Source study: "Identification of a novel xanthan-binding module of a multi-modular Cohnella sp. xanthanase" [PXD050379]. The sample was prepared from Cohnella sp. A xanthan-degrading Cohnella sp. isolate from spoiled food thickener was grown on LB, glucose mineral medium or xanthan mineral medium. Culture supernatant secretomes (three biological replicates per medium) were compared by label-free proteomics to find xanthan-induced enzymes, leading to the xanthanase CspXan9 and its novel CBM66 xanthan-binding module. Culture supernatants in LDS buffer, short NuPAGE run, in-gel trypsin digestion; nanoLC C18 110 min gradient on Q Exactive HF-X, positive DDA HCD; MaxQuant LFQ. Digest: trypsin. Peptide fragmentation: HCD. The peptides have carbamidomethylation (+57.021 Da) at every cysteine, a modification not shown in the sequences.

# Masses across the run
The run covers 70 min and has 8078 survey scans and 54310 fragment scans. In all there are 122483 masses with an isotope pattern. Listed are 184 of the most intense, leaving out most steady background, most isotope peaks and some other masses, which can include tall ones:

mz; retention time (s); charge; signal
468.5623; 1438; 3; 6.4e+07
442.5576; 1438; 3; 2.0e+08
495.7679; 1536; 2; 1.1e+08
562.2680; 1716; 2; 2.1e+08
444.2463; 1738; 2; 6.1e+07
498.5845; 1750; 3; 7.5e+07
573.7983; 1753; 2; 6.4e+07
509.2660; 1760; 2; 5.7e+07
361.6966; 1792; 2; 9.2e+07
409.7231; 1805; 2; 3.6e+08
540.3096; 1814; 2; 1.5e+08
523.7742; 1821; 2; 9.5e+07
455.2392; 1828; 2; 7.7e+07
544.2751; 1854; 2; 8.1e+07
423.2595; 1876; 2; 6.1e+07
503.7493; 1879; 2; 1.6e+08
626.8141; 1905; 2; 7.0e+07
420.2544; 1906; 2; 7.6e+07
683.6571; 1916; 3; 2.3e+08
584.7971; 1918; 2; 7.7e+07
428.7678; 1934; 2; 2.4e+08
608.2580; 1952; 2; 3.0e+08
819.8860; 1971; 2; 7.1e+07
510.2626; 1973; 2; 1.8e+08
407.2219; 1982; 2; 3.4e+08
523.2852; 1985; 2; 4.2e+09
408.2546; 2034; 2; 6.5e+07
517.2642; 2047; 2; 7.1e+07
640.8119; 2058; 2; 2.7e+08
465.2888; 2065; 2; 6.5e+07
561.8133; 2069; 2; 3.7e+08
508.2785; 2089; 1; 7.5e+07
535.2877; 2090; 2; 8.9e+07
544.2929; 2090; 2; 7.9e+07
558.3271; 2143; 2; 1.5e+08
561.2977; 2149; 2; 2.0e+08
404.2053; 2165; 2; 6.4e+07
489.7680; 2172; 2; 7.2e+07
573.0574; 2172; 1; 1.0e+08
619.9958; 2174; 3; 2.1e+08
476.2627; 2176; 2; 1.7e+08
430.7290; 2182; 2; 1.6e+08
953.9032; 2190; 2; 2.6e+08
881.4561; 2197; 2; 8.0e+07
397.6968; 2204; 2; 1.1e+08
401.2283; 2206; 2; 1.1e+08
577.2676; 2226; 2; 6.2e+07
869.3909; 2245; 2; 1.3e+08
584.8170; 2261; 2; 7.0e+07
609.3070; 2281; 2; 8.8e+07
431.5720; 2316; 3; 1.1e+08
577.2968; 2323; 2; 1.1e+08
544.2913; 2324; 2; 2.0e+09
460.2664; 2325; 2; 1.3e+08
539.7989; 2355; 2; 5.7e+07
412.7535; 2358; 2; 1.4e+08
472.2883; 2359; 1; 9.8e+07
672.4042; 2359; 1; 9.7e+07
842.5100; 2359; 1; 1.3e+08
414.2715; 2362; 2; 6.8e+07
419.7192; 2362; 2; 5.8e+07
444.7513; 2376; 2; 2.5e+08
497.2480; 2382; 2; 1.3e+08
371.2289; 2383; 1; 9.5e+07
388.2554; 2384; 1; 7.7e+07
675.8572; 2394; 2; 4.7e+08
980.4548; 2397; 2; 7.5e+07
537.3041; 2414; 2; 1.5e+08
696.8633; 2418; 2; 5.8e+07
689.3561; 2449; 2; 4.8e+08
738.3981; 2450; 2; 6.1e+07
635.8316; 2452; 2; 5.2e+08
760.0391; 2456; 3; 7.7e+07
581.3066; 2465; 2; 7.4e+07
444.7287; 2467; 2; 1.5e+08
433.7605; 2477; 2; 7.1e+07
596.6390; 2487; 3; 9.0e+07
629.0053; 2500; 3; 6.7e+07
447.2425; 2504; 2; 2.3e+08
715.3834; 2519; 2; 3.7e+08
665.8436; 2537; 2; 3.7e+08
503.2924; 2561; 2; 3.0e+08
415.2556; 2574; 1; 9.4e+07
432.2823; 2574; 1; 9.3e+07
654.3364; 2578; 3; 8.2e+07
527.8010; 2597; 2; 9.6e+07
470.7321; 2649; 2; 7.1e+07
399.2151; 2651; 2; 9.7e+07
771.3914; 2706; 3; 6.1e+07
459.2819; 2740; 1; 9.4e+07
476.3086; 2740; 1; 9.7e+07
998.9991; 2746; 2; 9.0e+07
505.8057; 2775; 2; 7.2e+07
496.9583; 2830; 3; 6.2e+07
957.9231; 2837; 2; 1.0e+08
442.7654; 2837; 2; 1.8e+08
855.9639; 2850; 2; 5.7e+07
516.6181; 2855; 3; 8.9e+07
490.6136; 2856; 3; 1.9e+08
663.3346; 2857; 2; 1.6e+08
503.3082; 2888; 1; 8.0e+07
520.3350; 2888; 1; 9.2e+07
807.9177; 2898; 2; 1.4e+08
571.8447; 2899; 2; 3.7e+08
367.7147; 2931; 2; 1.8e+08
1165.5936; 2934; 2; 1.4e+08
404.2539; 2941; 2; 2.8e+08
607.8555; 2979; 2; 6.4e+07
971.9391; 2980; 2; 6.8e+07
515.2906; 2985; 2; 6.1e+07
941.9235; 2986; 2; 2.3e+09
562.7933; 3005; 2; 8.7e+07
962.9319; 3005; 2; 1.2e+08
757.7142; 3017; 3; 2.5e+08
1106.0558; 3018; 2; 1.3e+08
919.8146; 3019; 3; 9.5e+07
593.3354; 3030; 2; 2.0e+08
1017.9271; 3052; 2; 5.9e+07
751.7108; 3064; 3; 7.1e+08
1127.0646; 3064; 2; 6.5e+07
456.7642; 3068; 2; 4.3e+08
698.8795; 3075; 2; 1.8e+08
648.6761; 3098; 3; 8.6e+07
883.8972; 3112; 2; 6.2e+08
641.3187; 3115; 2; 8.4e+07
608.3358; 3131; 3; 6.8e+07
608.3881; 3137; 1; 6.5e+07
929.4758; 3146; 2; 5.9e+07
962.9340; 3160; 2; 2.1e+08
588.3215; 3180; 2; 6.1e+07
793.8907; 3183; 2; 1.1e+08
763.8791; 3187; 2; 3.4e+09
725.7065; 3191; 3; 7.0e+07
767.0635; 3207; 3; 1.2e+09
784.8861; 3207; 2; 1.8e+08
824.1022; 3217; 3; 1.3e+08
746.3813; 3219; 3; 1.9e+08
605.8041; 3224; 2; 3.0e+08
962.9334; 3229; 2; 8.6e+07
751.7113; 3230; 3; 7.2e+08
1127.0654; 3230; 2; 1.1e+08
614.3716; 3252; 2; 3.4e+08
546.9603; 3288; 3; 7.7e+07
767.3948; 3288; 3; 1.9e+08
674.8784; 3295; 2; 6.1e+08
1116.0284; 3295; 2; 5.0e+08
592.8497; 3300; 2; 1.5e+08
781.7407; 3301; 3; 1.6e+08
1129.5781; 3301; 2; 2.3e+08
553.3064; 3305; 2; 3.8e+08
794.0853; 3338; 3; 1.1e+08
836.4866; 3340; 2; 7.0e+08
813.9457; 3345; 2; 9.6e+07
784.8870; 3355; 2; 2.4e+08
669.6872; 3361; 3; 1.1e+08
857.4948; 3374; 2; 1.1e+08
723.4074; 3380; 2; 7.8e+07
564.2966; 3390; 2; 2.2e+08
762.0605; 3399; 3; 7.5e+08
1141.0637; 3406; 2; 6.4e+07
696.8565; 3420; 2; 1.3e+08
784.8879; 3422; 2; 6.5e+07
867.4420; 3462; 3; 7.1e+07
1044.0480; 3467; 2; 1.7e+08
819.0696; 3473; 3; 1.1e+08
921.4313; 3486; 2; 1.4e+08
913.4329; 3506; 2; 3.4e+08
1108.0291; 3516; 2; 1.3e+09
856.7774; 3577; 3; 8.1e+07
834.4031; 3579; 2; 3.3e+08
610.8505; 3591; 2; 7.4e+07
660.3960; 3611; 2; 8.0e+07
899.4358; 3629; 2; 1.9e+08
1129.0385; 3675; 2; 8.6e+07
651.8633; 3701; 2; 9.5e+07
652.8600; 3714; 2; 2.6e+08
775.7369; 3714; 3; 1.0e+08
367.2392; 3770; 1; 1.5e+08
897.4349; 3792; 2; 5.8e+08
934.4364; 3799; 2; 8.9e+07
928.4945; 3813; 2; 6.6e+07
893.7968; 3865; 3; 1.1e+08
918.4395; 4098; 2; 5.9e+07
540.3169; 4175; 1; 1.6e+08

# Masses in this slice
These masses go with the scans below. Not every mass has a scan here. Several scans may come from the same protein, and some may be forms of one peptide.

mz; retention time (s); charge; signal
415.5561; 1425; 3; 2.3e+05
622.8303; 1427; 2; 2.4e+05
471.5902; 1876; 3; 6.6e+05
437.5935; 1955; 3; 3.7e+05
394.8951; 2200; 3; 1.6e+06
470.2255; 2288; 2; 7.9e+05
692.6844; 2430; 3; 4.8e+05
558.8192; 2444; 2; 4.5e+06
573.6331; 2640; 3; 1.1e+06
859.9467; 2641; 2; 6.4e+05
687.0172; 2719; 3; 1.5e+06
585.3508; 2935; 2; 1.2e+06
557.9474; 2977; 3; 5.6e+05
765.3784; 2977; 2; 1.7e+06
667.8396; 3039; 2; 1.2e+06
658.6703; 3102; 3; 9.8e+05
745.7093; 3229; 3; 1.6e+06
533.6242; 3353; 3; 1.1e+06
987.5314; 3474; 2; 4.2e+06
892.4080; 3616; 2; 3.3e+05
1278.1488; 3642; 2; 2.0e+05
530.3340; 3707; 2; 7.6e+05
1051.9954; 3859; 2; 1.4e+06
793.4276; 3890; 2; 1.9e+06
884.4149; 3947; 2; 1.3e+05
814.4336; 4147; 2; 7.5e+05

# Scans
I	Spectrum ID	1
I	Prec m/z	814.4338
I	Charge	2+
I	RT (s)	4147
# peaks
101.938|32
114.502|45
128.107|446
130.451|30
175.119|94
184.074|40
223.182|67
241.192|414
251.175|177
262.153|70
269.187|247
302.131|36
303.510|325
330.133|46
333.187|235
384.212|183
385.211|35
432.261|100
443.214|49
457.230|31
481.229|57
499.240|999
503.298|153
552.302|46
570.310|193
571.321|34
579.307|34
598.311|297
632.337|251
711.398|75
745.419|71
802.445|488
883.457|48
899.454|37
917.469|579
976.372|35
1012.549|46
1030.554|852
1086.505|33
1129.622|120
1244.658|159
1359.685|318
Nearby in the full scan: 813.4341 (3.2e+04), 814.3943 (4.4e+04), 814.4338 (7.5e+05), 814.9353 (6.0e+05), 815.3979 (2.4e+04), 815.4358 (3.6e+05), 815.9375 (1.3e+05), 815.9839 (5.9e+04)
Peak annotations: a1 (128.107), y1 (175.119), a2 (241.192), b2-H2O (251.175), y2 (262.153), b2 (269.187), y3 (333.187), b3 (384.212), internal VLDG (385.211), y4 (432.261), internal LDDV (443.214), b4-H2O (481.229), b4 (499.240), y5 (503.298), a5 (570.310), b5 (598.311), y6 (632.337), b6 (711.398), y7 (745.419), y8 (802.445), b8 (883.457), y9-H2O (899.454), y9 (917.469), y10-H2O (1012.549), y10 (1030.554), y11 (1129.622), y12 (1244.658), y13 (1359.685)
Proposed peptide: [Acetyl]-LLDDVLDGIEAVASR, probability 0.85; else none of these, probability 0.15
Protein: DUF47 family protein (KB449_24400, A0ABT6TQB3, Cohnella hashimotonis)

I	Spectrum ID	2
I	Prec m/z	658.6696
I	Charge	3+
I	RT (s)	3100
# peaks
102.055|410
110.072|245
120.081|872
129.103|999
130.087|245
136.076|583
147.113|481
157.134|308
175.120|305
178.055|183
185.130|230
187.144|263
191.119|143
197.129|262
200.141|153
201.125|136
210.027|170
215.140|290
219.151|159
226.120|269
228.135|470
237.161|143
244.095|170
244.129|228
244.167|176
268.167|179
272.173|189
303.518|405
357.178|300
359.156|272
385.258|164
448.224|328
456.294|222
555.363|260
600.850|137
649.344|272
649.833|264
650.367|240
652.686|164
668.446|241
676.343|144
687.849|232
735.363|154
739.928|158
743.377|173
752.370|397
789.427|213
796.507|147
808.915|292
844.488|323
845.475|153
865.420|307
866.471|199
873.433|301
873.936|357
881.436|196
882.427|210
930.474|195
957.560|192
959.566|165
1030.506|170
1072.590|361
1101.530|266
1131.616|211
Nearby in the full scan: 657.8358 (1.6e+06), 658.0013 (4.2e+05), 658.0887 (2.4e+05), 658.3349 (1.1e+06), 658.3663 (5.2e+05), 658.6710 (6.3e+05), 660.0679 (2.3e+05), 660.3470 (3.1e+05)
Peak annotations: imm. E (102.055), y1-H2O (129.103), y1-NH3 (130.087), y1 (147.113), a2 (200.141), b2 (228.135), b3 (357.178), y12++ (687.849), y13++ (752.370), y14++ (808.915), y15++ (873.433), y15++ isotope (873.936)
Proposed peptide: LNELENEGDDLLRESVK isolated at M+1, probability 0.90
Protein: DUF47 family protein (KB449_24400, A0ABT6TQB3, Cohnella hashimotonis)

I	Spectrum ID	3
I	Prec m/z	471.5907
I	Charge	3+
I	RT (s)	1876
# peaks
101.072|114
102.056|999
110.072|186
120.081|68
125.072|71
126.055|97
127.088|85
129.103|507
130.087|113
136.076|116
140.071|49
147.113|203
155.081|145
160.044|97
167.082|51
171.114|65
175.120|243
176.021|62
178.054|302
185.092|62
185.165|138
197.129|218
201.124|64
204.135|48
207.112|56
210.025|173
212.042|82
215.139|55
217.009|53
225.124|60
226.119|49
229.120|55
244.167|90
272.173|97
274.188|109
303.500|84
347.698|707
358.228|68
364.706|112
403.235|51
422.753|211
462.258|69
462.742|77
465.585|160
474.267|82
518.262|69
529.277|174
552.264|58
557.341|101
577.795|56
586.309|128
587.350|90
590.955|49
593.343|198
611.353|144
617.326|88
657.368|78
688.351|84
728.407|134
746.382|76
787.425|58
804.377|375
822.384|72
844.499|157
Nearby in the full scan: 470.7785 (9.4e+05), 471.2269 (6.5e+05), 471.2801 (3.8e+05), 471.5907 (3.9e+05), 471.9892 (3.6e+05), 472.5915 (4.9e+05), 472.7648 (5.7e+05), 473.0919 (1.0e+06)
Peak annotations: a1 (101.072), imm. E (102.056), y1 (175.120), b2-NH3 (225.124), y2 (272.173), y6++ (364.706), parent-H2O+++ (465.585), y4 (529.277), y10-NH3++ (577.795), y10++ (586.309), y5 (657.368), y6 (728.407)
Proposed peptide: QLNDTIAKEQPR, probability 0.99
Protein: Aminotransferase class I/II-fold pyridoxal phosphate-dependent enzyme (KB449_05360, A0ABT6TDI4, Cohnella hashimotonis)

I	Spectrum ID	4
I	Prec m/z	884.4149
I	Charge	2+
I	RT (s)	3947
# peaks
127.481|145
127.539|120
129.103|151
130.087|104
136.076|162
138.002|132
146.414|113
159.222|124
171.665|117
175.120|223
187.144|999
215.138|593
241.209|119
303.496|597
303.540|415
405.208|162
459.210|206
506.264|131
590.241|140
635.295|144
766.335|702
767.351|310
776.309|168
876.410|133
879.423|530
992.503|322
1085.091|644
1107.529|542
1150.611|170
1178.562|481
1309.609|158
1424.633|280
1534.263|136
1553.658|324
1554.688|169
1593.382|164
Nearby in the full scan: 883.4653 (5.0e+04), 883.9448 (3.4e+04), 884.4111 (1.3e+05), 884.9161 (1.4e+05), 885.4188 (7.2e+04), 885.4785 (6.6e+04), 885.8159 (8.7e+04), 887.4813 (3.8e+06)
Peak annotations: y1 (175.120), a2 (187.144), b2 (215.138), y3 (405.208), b4 (459.210), b5 (590.241), y5 (635.295), y6 (766.335), b7 (776.309), y7 (879.423), y8 (992.503), y9 (1107.529), y10 (1178.562), y11 (1309.609), y12 (1424.633), y13 (1553.658)
Proposed peptide: TLEDMADLIMETTER, probability 0.99
Protein: DUF47 family protein (KB449_24400, A0ABT6TQB3, Cohnella hashimotonis)

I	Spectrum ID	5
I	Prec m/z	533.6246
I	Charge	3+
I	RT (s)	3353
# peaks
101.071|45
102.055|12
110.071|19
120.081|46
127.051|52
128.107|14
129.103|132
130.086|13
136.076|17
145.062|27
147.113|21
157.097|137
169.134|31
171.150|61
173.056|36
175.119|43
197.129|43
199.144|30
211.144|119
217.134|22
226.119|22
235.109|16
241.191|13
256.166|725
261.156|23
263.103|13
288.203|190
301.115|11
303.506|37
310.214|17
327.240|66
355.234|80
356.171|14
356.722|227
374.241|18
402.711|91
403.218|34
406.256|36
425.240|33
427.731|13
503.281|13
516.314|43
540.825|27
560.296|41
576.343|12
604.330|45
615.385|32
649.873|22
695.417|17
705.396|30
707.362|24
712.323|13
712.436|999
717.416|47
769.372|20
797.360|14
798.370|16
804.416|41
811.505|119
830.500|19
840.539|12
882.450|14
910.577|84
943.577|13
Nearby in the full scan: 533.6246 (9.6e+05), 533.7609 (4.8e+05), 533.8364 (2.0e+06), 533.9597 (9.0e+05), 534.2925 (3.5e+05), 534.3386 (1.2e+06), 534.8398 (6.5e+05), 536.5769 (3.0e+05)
Peak annotations: imm. Q (101.071), imm. E (102.055), imm. H (110.071), imm. F (120.081), y1-H2O (129.103), y1-NH3 (130.086), a2 (145.062), y1 (147.113), b2 (173.056), y2 (261.156), b3 (301.115), y3 (374.241), y4 (503.281), y9++ (540.825), y10++ (576.343), y5 (604.330), y11++ (649.873), y12-NH3++ (705.396), y6 (717.416), b7 (769.372), y7 (830.500), b8 (882.450), y8 (943.577)
Proposed peptide: GDQFAHLIITELNK, probability 0.90
Protein: DUF47 family protein (KB449_24400, A0ABT6TQB3, Cohnella hashimotonis)
Probable second peptide in the scan: GVVVPVIDLR (2+, m/z 533.84): b2 (157.097), y1 (175.119), b3 (256.166), y2 (288.203), b4 (355.234), y4 (516.314), y5 (615.385), y6 (712.436), y7 (811.505), y8 (910.577)

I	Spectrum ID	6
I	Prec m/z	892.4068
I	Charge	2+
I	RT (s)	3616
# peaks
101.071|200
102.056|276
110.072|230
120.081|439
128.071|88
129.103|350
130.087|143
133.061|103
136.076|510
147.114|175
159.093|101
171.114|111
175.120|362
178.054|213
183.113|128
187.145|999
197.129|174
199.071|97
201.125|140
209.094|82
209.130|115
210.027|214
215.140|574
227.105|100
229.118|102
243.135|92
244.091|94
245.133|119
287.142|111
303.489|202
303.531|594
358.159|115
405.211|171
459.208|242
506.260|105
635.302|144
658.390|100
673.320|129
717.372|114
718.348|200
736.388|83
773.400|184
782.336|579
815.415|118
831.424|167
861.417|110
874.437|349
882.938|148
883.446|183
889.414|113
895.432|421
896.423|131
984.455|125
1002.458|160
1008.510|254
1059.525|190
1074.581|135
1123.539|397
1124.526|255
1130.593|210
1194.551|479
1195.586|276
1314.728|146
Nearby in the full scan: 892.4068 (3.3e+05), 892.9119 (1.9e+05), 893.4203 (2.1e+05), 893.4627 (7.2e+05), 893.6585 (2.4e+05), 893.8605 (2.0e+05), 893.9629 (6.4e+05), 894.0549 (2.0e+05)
Against scan 4, the neutral mass is about 15.98 Da heavier. The peaks in common include scan 4's b2, b4, y1, y3 and y5. Moved by the same mass: scan 4's y6 to 782.336, y8 to 1008.510.
Peak annotations: imm. E (102.056), y1 (175.120), a2 (187.145), b2-H2O (197.129), b2 (215.140), y2-NH3 (287.142), y3 (405.211), b4 (459.208), y4 (506.260), y5 (635.302), y6 (782.336), y7-CH4SO (831.424), b8 (889.414), y7 (895.432), y8 (1008.510), y9 (1123.539)
Proposed peptide: TLEDMADLIM[Oxidation]ETTER, probability 0.99
Protein: DUF47 family protein (KB449_24400, A0ABT6TQB3, Cohnella hashimotonis)

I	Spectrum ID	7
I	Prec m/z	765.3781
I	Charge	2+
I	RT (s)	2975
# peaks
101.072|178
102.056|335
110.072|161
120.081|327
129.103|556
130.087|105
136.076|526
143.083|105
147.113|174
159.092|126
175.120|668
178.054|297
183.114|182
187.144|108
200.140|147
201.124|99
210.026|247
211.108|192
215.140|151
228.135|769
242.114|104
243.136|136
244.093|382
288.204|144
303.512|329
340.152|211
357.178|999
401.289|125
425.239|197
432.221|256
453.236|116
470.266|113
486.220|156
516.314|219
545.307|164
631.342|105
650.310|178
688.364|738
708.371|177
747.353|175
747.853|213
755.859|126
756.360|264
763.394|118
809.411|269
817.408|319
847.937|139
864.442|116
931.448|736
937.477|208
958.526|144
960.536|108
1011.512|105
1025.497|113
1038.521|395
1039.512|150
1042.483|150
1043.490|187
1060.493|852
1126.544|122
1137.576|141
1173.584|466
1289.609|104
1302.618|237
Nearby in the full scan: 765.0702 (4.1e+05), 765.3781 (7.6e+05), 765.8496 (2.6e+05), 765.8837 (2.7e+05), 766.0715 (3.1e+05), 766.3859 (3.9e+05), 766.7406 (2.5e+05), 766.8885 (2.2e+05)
Peak annotations: imm. E (102.056), y1 (175.120), a2 (200.140), b2-NH3 (211.108), internal EL-CO (215.140), b2 (228.135), internal EL (243.136), internal NE (244.093), y2 (288.204), b3-NH3 (340.152), b3 (357.178), y3 (401.289), b4-NH3 (453.236), b4 (470.266), internal NELE (486.220), y4 (516.314), y5 (631.342), y6 (688.364), y7 (817.408), y8 (931.448), y9-H2O (1042.483), y9-H2O isotope (1043.490), y9 (1060.493), y10 (1173.584), y11 (1302.618)
Proposed peptide: LNELENEGDDLLR, probability 0.99
Protein: DUF47 family protein (KB449_24400, A0ABT6TQB3, Cohnella hashimotonis)

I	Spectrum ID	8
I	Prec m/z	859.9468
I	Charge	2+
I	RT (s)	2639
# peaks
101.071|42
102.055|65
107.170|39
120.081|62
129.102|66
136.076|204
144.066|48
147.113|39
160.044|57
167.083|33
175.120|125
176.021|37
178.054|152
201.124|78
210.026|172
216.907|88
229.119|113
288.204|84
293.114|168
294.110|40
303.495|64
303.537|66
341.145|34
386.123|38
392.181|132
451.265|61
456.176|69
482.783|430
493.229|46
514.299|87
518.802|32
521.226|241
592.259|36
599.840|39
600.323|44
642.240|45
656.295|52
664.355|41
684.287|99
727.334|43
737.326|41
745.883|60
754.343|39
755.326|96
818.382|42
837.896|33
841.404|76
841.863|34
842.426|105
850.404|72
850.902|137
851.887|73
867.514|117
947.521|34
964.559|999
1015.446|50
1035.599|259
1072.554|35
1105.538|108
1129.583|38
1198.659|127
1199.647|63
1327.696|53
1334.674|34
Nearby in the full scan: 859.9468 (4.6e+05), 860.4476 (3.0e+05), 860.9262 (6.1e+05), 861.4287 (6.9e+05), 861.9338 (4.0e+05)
Peak annotations: imm. E (102.055), imm. Y (136.076), y1 (175.120), a2 (201.124), b2 (229.119), y2 (288.204), internal YE (293.114), b3 (392.181), internal PPAGK (451.265), internal YEY (456.176), y9++ (482.783), a4 (493.229), y4 (514.299), b4 (521.226), y11++ (599.840), a5 (656.295), y12++ (664.355), b5 (684.287), a6 (727.334), y13++ (745.883), b6 (755.326), y8 (867.514), y9 (964.559), y10 (1035.599), y11 (1198.659), y12 (1327.696)
Proposed peptide: DIYEYAPPAGKPELR, probability 0.99
Protein: Aminotransferase class I/II-fold pyridoxal phosphate-dependent enzyme (KB449_05360, A0ABT6TDI4, Cohnella hashimotonis)

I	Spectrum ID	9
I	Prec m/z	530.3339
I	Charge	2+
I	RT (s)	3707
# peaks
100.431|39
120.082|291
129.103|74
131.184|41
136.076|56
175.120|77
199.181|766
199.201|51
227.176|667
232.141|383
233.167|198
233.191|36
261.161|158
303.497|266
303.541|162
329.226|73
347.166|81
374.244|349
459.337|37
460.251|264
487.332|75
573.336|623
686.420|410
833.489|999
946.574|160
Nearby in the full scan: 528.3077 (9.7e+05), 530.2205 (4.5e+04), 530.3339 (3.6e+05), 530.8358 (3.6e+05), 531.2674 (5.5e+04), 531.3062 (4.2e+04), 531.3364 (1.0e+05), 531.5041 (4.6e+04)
Peak annotations: imm. F (120.082), y1 (175.120), a2 (199.181), b2 (227.176), y2 (232.141), internal LF-CO (233.167), internal LF (261.161), y3 (347.166), b3 (374.244), a4 (459.337), y4 (460.251), b4 (487.332), y5 (573.336), y6 (686.420), y7 (833.489), y8 (946.574)
Proposed peptide: ILFLIIDGR, probability 0.50; else ILFLLIDGR, probability 0.50
The sequence fits with Ile and with Leu.
Protein: Phosphodiester glycosidase family protein (KB449_26525, A0ABT6TRV6, Cohnella hashimotonis)

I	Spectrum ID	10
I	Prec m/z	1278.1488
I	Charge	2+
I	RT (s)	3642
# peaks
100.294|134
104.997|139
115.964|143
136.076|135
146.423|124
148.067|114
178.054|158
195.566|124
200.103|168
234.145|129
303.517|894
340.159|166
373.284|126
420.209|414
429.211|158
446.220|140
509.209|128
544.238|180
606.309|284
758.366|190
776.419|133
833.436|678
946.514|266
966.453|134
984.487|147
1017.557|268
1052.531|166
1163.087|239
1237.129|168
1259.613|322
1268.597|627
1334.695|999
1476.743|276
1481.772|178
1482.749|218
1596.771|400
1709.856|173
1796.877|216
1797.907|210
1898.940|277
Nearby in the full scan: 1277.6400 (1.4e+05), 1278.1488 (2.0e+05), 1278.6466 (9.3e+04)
Peak annotations: imm. Y (136.076), b2 (200.103), y2 (234.145), b4-H2O (340.159), y4 (420.209), b5 (429.211), b6 (544.238), y6 (606.309), b8 (758.366), y8 (776.419), y9 (833.436), y10 (946.514), y11 (1017.557), y14 (1334.695), y15 (1481.772), y16 (1596.771), y17 (1709.856), y18 (1796.877)
Proposed peptide: AQSAADLTSLDFPGYAIGGLSVGESK isolated at M+1, probability 0.99
Protein: Queuine tRNA-ribosyltransferase (tgt, A0ABT6TDH5, Cohnella hashimotonis)

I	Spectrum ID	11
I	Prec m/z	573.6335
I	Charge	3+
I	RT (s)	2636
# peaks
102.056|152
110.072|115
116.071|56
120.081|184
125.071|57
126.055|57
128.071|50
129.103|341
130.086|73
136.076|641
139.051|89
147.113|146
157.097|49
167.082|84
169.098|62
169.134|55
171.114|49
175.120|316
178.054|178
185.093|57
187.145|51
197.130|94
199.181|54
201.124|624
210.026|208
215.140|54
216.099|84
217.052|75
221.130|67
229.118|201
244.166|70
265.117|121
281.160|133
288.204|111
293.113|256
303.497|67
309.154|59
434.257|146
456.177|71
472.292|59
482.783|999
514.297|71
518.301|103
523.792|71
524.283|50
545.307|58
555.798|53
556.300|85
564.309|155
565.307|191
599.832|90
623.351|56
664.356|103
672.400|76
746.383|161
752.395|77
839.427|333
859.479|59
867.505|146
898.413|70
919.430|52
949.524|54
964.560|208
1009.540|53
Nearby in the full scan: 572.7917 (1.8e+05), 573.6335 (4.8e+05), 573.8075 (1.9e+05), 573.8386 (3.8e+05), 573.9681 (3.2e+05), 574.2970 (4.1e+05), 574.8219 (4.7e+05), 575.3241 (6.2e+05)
The same neutral mass as scan 8, in a different charge state and at about the same time. Shared peaks include that scan's y1, y2, y4, y8, y9, y9++, y11++ and y12++.
Peak annotations: imm. E (102.056), imm. Y (136.076), internal AP (169.098), y1 (175.120), a2 (201.124), b2 (229.118), internal YE-CO (265.117), y2 (288.204), internal YE (293.113), y8++ (434.257), internal YEY (456.177), y9++ (482.783), y4 (514.297), y10++ (518.301), y11++ (599.832), y12++ (664.356), y8 (867.505), y9 (964.560)
Proposed peptide: DIYEYAPPAGKPELR, probability 0.99
Protein: Aminotransferase class I/II-fold pyridoxal phosphate-dependent enzyme (KB449_05360, A0ABT6TDI4, Cohnella hashimotonis)

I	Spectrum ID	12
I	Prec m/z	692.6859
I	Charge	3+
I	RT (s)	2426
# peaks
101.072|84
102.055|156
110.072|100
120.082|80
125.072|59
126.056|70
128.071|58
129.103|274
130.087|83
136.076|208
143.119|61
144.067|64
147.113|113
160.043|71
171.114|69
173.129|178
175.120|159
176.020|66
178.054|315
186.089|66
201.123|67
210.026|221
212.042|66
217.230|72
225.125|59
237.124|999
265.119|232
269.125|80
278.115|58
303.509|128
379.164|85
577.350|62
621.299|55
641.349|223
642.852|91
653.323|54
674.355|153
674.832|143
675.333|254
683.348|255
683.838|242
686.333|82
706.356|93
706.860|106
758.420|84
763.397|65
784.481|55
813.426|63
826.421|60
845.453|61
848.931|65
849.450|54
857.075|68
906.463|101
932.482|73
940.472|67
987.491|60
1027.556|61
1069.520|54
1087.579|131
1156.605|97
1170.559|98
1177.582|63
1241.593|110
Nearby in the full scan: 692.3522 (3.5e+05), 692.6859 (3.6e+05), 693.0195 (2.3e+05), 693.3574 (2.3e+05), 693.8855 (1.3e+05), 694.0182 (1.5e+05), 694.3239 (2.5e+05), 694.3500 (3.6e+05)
Peak annotations: imm. Q (101.072), imm. E (102.055), imm. H (110.072), y1-H2O (129.103), y1-NH3 (130.087), imm. Y (136.076), y1 (147.113), a2 (237.124), b2 (265.119), b3 (379.164), y5-CH4SO (577.350), y11++ (621.299), y5 (641.349), y13-CH4SO++ (674.355), parent-H2O+++ (686.333), y13++ (706.356), y13++ isotope (706.860), y15++ (813.426), y7 (826.421), y16++ (848.931), y8 (940.472), y18++ (987.491), y9 (1069.520), y10 (1170.559), y11 (1241.593)
Proposed peptide: TYNATIGIATENGQPM[Oxidation]HLK isolated at M+1, probability 0.95
Protein: Aminotransferase class I/II-fold pyridoxal phosphate-dependent enzyme (KB449_05360, A0ABT6TDI4, Cohnella hashimotonis)

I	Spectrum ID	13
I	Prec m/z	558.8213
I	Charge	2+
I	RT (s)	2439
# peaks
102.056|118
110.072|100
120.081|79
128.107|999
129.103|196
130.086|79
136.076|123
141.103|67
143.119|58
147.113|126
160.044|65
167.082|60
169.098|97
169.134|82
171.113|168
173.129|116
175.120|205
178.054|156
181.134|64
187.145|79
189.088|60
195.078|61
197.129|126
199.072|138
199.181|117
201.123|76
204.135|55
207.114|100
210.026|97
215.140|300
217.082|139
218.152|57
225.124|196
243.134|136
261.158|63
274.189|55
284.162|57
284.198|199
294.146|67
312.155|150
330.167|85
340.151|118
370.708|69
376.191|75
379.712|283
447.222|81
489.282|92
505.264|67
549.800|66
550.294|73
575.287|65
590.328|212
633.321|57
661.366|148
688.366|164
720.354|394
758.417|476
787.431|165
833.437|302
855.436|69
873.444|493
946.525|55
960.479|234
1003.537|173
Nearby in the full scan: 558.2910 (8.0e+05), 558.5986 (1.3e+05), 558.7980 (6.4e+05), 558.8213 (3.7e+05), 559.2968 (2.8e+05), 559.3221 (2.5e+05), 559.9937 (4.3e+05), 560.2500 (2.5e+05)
Peak annotations: imm. E (102.056), y1-H2O (129.103), y1-NH3 (130.086), a2 (143.119), y1 (147.113), b2 (171.113), y2-NH3 (201.123), y2 (218.152), b3 (284.198), y3-NH3 (330.167), y5 (505.264), y6 (633.321), y7 (720.354), y8 (833.437), y9 (946.525), y10 (1003.537)
Proposed peptide: IGILSQSAEAK, probability 0.85; else LGILSQSAEAK, probability 0.15
The sequence fits with Ile and with Leu.
Protein: Aminotransferase class I/II-fold pyridoxal phosphate-dependent enzyme (KB449_05360, A0ABT6TDI4, Cohnella hashimotonis)

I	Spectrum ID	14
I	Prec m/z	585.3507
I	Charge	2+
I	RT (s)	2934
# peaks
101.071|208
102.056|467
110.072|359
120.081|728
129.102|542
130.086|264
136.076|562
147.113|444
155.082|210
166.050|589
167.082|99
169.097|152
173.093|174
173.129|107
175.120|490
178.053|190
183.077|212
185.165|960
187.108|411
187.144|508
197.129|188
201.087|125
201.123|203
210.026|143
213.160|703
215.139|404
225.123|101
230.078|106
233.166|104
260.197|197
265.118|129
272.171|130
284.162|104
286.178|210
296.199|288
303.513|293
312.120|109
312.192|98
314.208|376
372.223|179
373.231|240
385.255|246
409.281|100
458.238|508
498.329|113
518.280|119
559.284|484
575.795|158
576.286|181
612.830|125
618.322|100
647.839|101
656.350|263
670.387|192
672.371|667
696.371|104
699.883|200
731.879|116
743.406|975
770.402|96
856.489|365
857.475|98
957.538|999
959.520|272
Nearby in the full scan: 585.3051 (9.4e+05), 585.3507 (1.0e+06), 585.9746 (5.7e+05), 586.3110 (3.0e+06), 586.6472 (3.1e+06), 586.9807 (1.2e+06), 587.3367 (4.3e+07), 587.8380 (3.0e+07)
Peak annotations: imm. E (102.056), y1 (175.120), a2 (185.165), b2 (213.160), internal TLA (286.178), b3-H2O (296.199), internal LTP (312.192), b3 (314.208), b4-H2O (409.281), y4 (458.238), b5 (498.329), y5 (559.284), y6 (672.371), y7 (743.406), y8 (856.489), y9 (957.538)
Proposed peptide: IVTLALTPGER, probability 0.99
Protein: PIG-L family deacetylase (KB449_27155, A0ABT6TP75, Cohnella hashimotonis)

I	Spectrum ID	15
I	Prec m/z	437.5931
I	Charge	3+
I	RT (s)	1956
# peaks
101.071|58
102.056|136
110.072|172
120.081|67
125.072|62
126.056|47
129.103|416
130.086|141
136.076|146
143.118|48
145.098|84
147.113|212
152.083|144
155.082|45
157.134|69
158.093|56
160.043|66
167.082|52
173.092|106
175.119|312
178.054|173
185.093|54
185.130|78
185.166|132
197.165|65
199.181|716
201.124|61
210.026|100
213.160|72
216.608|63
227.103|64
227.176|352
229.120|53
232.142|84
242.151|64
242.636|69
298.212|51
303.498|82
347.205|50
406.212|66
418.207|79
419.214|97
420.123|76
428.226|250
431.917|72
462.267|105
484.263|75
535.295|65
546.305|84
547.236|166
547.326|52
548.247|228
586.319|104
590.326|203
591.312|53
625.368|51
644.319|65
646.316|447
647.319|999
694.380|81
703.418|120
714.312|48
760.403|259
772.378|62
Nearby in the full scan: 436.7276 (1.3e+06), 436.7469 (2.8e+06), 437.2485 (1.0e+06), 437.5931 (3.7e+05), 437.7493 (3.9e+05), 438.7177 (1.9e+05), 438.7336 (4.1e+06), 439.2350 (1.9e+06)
Peak annotations: nothing assigned
Proposed peptide: unknown

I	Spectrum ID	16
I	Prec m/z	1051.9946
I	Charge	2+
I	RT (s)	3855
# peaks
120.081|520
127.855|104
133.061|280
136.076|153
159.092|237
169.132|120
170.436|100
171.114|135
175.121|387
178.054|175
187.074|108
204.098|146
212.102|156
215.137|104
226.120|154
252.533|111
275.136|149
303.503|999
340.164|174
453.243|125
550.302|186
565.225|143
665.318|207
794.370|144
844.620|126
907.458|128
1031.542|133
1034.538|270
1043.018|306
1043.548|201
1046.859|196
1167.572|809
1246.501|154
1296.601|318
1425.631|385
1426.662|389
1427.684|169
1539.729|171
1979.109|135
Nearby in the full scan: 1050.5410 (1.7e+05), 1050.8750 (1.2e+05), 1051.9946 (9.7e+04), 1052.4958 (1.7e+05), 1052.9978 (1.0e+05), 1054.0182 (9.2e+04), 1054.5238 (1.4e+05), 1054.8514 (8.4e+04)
Peak annotations: imm. F (120.081), imm. Y (136.076), b2 (171.114), y1 (175.121), y4 (550.302), y5 (665.318), y6 (794.370), y7 (907.458), y9 (1167.572), y10 (1296.601), y11 (1425.631)
Proposed peptide: VAFSCIEEPYLEDLFDR, probability 0.99
Protein: Aminotransferase class I/II-fold pyridoxal phosphate-dependent enzyme (KB449_05360, A0ABT6TDI4, Cohnella hashimotonis)

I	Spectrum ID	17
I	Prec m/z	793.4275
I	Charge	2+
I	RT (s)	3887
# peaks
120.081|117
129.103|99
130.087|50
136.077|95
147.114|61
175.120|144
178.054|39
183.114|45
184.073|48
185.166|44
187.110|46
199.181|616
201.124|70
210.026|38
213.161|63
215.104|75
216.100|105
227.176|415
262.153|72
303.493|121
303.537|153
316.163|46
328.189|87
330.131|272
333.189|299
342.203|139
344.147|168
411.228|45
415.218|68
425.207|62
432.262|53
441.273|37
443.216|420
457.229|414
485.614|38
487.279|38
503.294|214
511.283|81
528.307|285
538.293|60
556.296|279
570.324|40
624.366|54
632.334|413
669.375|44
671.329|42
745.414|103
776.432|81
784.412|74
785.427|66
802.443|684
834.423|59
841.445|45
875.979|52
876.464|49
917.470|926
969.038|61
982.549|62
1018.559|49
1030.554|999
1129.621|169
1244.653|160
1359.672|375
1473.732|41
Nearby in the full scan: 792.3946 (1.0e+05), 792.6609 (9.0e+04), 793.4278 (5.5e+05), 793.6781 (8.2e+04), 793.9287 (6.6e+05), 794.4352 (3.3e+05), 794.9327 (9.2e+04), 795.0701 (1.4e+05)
Compared with scan 1, this peptide measures about 42.01 Da lighter. Recurring here: that scan's y6, y7, y8, y9, y10, y11, y12 and y13. Shifted by that mass: that scan's b2 to 227.176, b3 to 342.203, b4 to 457.229, b5 to 556.296, b6 to 669.375.
Peak annotations: y1 (175.120), internal VL-CO (185.166), internal DV-CO (187.110), a2 (199.181), internal VL (213.161), internal DV (215.104), b2 (227.176), y2 (262.153), y3-NH3 (316.163), internal DVL (328.189), internal DDV (330.131), y3 (333.189), b3 (342.203), internal LDD (344.147), y4 (432.262), internal LDDV (443.216), b4 (457.229), y5 (503.294), a5 (528.307), b5-H2O (538.293), b5 (556.296), y6 (632.334), b6 (669.375), y13-H2O++ (671.329), y7 (745.414), b7 (784.412), y8-NH3 (785.427), y8 (802.443), b8 (841.445), y9 (917.470), y10 (1030.554), y11 (1129.621), y12 (1244.653), y13 (1359.672)
Proposed peptide: LLDDVLDGIEAVASR, probability 0.99
Protein: DUF47 family protein (KB449_24400, A0ABT6TQB3, Cohnella hashimotonis)

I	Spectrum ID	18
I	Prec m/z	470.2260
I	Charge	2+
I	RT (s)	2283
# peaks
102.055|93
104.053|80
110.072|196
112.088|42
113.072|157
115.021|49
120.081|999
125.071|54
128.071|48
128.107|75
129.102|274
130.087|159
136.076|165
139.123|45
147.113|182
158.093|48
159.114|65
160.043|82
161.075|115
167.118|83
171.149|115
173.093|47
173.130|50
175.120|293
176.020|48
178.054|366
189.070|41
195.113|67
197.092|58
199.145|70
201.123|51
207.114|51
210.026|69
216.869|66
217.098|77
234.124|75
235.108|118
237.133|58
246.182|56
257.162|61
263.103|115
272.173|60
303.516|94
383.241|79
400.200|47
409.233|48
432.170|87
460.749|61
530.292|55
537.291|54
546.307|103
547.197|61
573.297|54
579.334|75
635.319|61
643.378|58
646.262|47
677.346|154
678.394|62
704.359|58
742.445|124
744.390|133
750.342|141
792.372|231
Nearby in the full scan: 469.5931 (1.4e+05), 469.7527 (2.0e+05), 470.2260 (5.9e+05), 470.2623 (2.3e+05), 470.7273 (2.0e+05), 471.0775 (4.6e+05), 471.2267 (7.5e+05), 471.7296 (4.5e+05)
Peak annotations: imm. M (104.053), imm. H (110.072), imm. F (120.081), y1-H2O (129.102), y1-NH3 (130.087), imm. Y (136.076), y1 (147.113), a2 (235.108), y2 (246.182), b2 (263.103), y3 (383.241), internal YHV (400.200), internal MYH (432.170), y4 (546.307), internal DMYH (547.197), y5 (677.346), y6 (792.372)
Proposed peptide: FDMYHVK, probability 0.99
Protein: DUF47 family protein (KB449_24400, A0ABT6TQB3, Cohnella hashimotonis)

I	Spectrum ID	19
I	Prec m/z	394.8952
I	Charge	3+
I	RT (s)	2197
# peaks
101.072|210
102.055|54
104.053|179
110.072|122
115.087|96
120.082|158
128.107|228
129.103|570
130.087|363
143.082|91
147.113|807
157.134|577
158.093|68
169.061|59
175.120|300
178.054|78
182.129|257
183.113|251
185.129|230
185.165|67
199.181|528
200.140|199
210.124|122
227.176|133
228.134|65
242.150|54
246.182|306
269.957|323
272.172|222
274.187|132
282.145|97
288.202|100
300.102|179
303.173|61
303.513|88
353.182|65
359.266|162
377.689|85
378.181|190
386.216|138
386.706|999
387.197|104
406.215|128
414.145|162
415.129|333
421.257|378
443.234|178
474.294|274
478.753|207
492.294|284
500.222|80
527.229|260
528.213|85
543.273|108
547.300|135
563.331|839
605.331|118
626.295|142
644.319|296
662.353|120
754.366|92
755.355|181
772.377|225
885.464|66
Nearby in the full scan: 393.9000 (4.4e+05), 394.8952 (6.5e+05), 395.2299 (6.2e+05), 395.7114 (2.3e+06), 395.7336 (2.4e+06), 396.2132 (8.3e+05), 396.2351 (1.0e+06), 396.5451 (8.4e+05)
Peak annotations: imm. Q (101.072), imm. H (110.072), y1-H2O (129.103), y1-NH3 (130.087), y1 (147.113), a2 (199.181), b2 (227.176), y2 (246.182), y6-H2O++ (377.689), y6-NH3++ (378.181), y3 (406.215), y7++ (443.234), y8++ (478.753), y4 (543.273), y5 (644.319), y6-H2O (754.366), y6-NH3 (755.355), y6 (772.377), y7 (885.464)
Proposed peptide: LLAIQTHCVK, probability 0.99
Protein: DUF47 family protein (KB449_24400, A0ABT6TQB3, Cohnella hashimotonis)

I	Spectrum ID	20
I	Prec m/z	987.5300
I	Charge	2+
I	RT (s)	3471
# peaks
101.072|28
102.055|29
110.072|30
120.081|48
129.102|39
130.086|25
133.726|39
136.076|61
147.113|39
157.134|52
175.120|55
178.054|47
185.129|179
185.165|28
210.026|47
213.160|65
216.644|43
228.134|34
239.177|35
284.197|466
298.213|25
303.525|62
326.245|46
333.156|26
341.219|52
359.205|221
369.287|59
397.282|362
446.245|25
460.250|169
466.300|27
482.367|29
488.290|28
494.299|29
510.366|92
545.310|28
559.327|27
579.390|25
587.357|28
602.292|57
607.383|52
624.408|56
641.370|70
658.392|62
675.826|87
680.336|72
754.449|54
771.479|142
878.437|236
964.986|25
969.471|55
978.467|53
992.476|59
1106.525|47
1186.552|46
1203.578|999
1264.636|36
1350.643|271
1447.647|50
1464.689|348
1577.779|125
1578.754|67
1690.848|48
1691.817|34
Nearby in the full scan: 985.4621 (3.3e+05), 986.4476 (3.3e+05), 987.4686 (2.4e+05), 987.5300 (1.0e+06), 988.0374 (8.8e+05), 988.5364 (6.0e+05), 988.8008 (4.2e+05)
Peak annotations: imm. F (120.081), imm. Y (136.076), a2 (157.134), y1 (175.120), b2 (185.129), internal IV-CO (185.165), internal IV (213.160), internal LN (228.134), b3 (284.197), internal IVL (326.245), internal LLN (341.219), y3 (359.205), a4 (369.287), b4 (397.282), y4 (460.250), internal LLNF (488.290), b5 (510.366), y11++ (602.292), b6-NH3 (607.383), b6 (624.408), y12++ (675.826), y6 (680.336), b7-NH3 (754.449), b7 (771.479), y8 (878.437), y9 (992.476), y10 (1106.525), y11-NH3 (1186.552), y11 (1203.578), y12 (1350.643), y13 (1464.689), y14 (1577.779), y15 (1690.848)
Proposed peptide: AIVLLNFPNNPTGYTPSR, probability 0.99
Protein: Aminotransferase class I/II-fold pyridoxal phosphate-dependent enzyme (KB449_05360, A0ABT6TDI4, Cohnella hashimotonis)

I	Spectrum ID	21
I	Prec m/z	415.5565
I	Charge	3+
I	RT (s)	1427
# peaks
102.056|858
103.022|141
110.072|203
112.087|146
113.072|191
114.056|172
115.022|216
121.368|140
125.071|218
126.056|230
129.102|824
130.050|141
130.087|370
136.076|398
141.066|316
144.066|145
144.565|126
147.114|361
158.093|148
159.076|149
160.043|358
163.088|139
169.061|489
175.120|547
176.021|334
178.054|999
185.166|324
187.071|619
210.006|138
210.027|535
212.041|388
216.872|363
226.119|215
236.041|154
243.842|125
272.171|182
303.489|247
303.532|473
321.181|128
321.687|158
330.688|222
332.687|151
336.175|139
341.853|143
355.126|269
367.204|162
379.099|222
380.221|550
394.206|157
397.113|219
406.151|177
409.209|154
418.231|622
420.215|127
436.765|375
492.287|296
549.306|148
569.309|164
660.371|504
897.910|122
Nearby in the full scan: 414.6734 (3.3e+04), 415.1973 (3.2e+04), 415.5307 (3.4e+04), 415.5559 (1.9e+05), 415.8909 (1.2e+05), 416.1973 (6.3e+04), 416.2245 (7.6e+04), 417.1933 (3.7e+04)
Peak annotations: a1 (102.056), y1-H2O (129.102), y1-NH3 (130.087), y1 (147.114), a2 (159.076), b2-H2O (169.061), b2 (187.071), y3 (321.181), y6-H2O++ (321.687), y6++ (330.688), b4-H2O (355.126), y7++ (380.221), y4 (418.231), y8++ (436.765), y9-H2O++ (492.287), y11-H2O++ (549.306), y6 (660.371)
Proposed peptide: EGGELVNKPSSK, probability 0.98
Protein: Phosphodiester glycosidase family protein (KB449_26525, A0ABT6TRV6, Cohnella hashimotonis)

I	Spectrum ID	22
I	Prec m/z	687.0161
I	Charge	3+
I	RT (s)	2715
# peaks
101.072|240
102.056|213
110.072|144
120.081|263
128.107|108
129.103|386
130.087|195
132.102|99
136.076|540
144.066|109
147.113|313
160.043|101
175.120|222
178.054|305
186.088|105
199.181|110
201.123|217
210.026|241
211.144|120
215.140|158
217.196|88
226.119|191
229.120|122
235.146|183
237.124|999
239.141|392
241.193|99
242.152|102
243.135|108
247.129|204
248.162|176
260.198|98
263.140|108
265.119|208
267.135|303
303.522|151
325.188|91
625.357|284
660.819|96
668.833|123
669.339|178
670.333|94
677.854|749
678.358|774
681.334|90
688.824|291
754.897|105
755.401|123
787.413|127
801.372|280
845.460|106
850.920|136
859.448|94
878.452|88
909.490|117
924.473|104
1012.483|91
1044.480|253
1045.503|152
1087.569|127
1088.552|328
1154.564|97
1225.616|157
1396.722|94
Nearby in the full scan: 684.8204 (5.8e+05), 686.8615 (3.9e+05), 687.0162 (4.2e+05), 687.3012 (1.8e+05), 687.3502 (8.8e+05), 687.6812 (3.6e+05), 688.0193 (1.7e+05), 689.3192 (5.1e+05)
Peak annotations: imm. Q (101.072), imm. E (102.056), imm. H (110.072), y1-H2O (129.103), y1-NH3 (130.087), imm. Y (136.076), y1 (147.113), a2 (237.124), internal GIA (242.152), y2 (260.198), b2 (265.119), y5 (625.357), parent-NH3+++ (681.334), y14++ (754.897), y14++ isotope (755.401), y8 (924.473), y10 (1154.564), y11 (1225.616)
Proposed peptide: TYNATIGIATENGQPMHLK, probability 0.90
Protein: Aminotransferase class I/II-fold pyridoxal phosphate-dependent enzyme (KB449_05360, A0ABT6TDI4, Cohnella hashimotonis)

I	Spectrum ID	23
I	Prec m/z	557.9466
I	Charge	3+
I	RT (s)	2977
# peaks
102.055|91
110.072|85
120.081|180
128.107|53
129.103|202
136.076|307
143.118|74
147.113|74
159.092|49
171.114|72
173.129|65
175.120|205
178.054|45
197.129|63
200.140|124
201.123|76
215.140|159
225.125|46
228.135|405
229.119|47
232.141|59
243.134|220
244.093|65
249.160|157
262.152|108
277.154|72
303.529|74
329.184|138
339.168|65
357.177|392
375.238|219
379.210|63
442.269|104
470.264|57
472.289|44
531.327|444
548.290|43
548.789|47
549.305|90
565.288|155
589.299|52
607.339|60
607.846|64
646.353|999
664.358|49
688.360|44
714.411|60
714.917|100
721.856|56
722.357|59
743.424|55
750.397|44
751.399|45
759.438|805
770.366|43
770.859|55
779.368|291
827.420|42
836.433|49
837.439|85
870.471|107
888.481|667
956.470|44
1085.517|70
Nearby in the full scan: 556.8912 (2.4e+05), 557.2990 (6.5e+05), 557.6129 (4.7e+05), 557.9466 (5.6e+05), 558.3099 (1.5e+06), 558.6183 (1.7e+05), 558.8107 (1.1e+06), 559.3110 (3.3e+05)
Peak annotations: imm. E (102.055), imm. F (120.081), imm. Y (136.076), imm. W (159.092), y1 (175.120), a2 (201.123), b2 (229.119), internal DGA (244.093), a4 (329.184), b4-H2O (339.168), b4 (357.177), y3 (379.210), y4 (565.288), y5 (664.358), y12++ (721.856), y12++ isotope (722.357), y13-H2O++ (770.366), y13-NH3++ (770.859), y13++ (779.368), y6 (827.420), y7 (956.470), y8 (1085.517)
Proposed peptide: IDGATKEEYVWGFR isolated at M+1, probability 0.99
Protein: Aminotransferase class I/II-fold pyridoxal phosphate-dependent enzyme (KB449_05360, A0ABT6TDI4, Cohnella hashimotonis)

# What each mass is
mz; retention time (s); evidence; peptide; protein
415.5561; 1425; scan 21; EGGELVNKPSSK; Phosphodiester glycosidase family protein (A0ABT6TRV6)
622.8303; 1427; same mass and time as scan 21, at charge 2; EGGELVNKPSSK; Phosphodiester glycosidase family protein (A0ABT6TRV6)
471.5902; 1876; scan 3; QLNDTIAKEQPR; Aminotransferase class I/II-fold pyridoxal phosphate-dependent enzyme (A0ABT6TDI4)
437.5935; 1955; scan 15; unknown; -
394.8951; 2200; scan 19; LLAIQTHCVK; DUF47 family protein (A0ABT6TQB3)
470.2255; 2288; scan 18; FDMYHVK; DUF47 family protein (A0ABT6TQB3)
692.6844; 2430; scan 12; TYNATIGIATENGQPM[Oxidation]HLK isolated at M+1; Aminotransferase class I/II-fold pyridoxal phosphate-dependent enzyme (A0ABT6TDI4)
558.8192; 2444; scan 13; IGILSQSAEAK; Aminotransferase class I/II-fold pyridoxal phosphate-dependent enzyme (A0ABT6TDI4)
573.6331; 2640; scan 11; DIYEYAPPAGKPELR; Aminotransferase class I/II-fold pyridoxal phosphate-dependent enzyme (A0ABT6TDI4)
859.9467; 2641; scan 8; DIYEYAPPAGKPELR; Aminotransferase class I/II-fold pyridoxal phosphate-dependent enzyme (A0ABT6TDI4)
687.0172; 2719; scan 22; TYNATIGIATENGQPMHLK; Aminotransferase class I/II-fold pyridoxal phosphate-dependent enzyme (A0ABT6TDI4)
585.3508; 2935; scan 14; IVTLALTPGER; PIG-L family deacetylase (A0ABT6TP75)
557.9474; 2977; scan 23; IDGATKEEYVWGFR isolated at M+1; Aminotransferase class I/II-fold pyridoxal phosphate-dependent enzyme (A0ABT6TDI4)
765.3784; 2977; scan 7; LNELENEGDDLLR; DUF47 family protein (A0ABT6TQB3)
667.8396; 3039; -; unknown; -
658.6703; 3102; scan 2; LNELENEGDDLLRESVK isolated at M+1; DUF47 family protein (A0ABT6TQB3)
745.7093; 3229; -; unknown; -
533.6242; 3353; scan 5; GDQFAHLIITELNK; DUF47 family protein (A0ABT6TQB3)
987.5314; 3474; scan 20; AIVLLNFPNNPTGYTPSR; Aminotransferase class I/II-fold pyridoxal phosphate-dependent enzyme (A0ABT6TDI4)
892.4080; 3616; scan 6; TLEDMADLIM[Oxidation]ETTER; DUF47 family protein (A0ABT6TQB3)
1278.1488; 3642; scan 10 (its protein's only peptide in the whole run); AQSAADLTSLDFPGYAIGGLSVGESK isolated at M+1; tgt (rests on one peptide)
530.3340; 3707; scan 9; ILFLIIDGR (I or L uncertain); Phosphodiester glycosidase family protein (A0ABT6TRV6)
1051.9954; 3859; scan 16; VAFSCIEEPYLEDLFDR; Aminotransferase class I/II-fold pyridoxal phosphate-dependent enzyme (A0ABT6TDI4)
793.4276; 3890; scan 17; LLDDVLDGIEAVASR; DUF47 family protein (A0ABT6TQB3)
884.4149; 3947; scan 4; TLEDMADLIMETTER; DUF47 family protein (A0ABT6TQB3)
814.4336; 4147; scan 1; [Acetyl]-LLDDVLDGIEAVASR; DUF47 family protein (A0ABT6TQB3)

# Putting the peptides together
- Scans 1, 2, 4, 5, 6, 7, 17, 18 and 19: 7 peptides of DUF47 family protein (KB449_24400, A0ABT6TQB3, Cohnella hashimotonis). These scans cover residues 11-25, 51-64, 81-102 and 134-160 of its 204 residues.
- Scans 3, 8, 11, 12, 13, 16, 20, 22 and 23: 7 peptides of Aminotransferase class I/II-fold pyridoxal phosphate-dependent enzyme (KB449_05360, A0ABT6TDI4, Cohnella hashimotonis). These scans cover residues 7-18, 35-45, 50-68, 81-95, 193-210, 267-280 and 405-421 of its 437 residues.
- Scans 9 and 21: 2 peptides of Phosphodiester glycosidase family protein (KB449_26525, A0ABT6TRV6, Cohnella hashimotonis). These scans cover residues 245-253 and 292-303 of its 342 residues.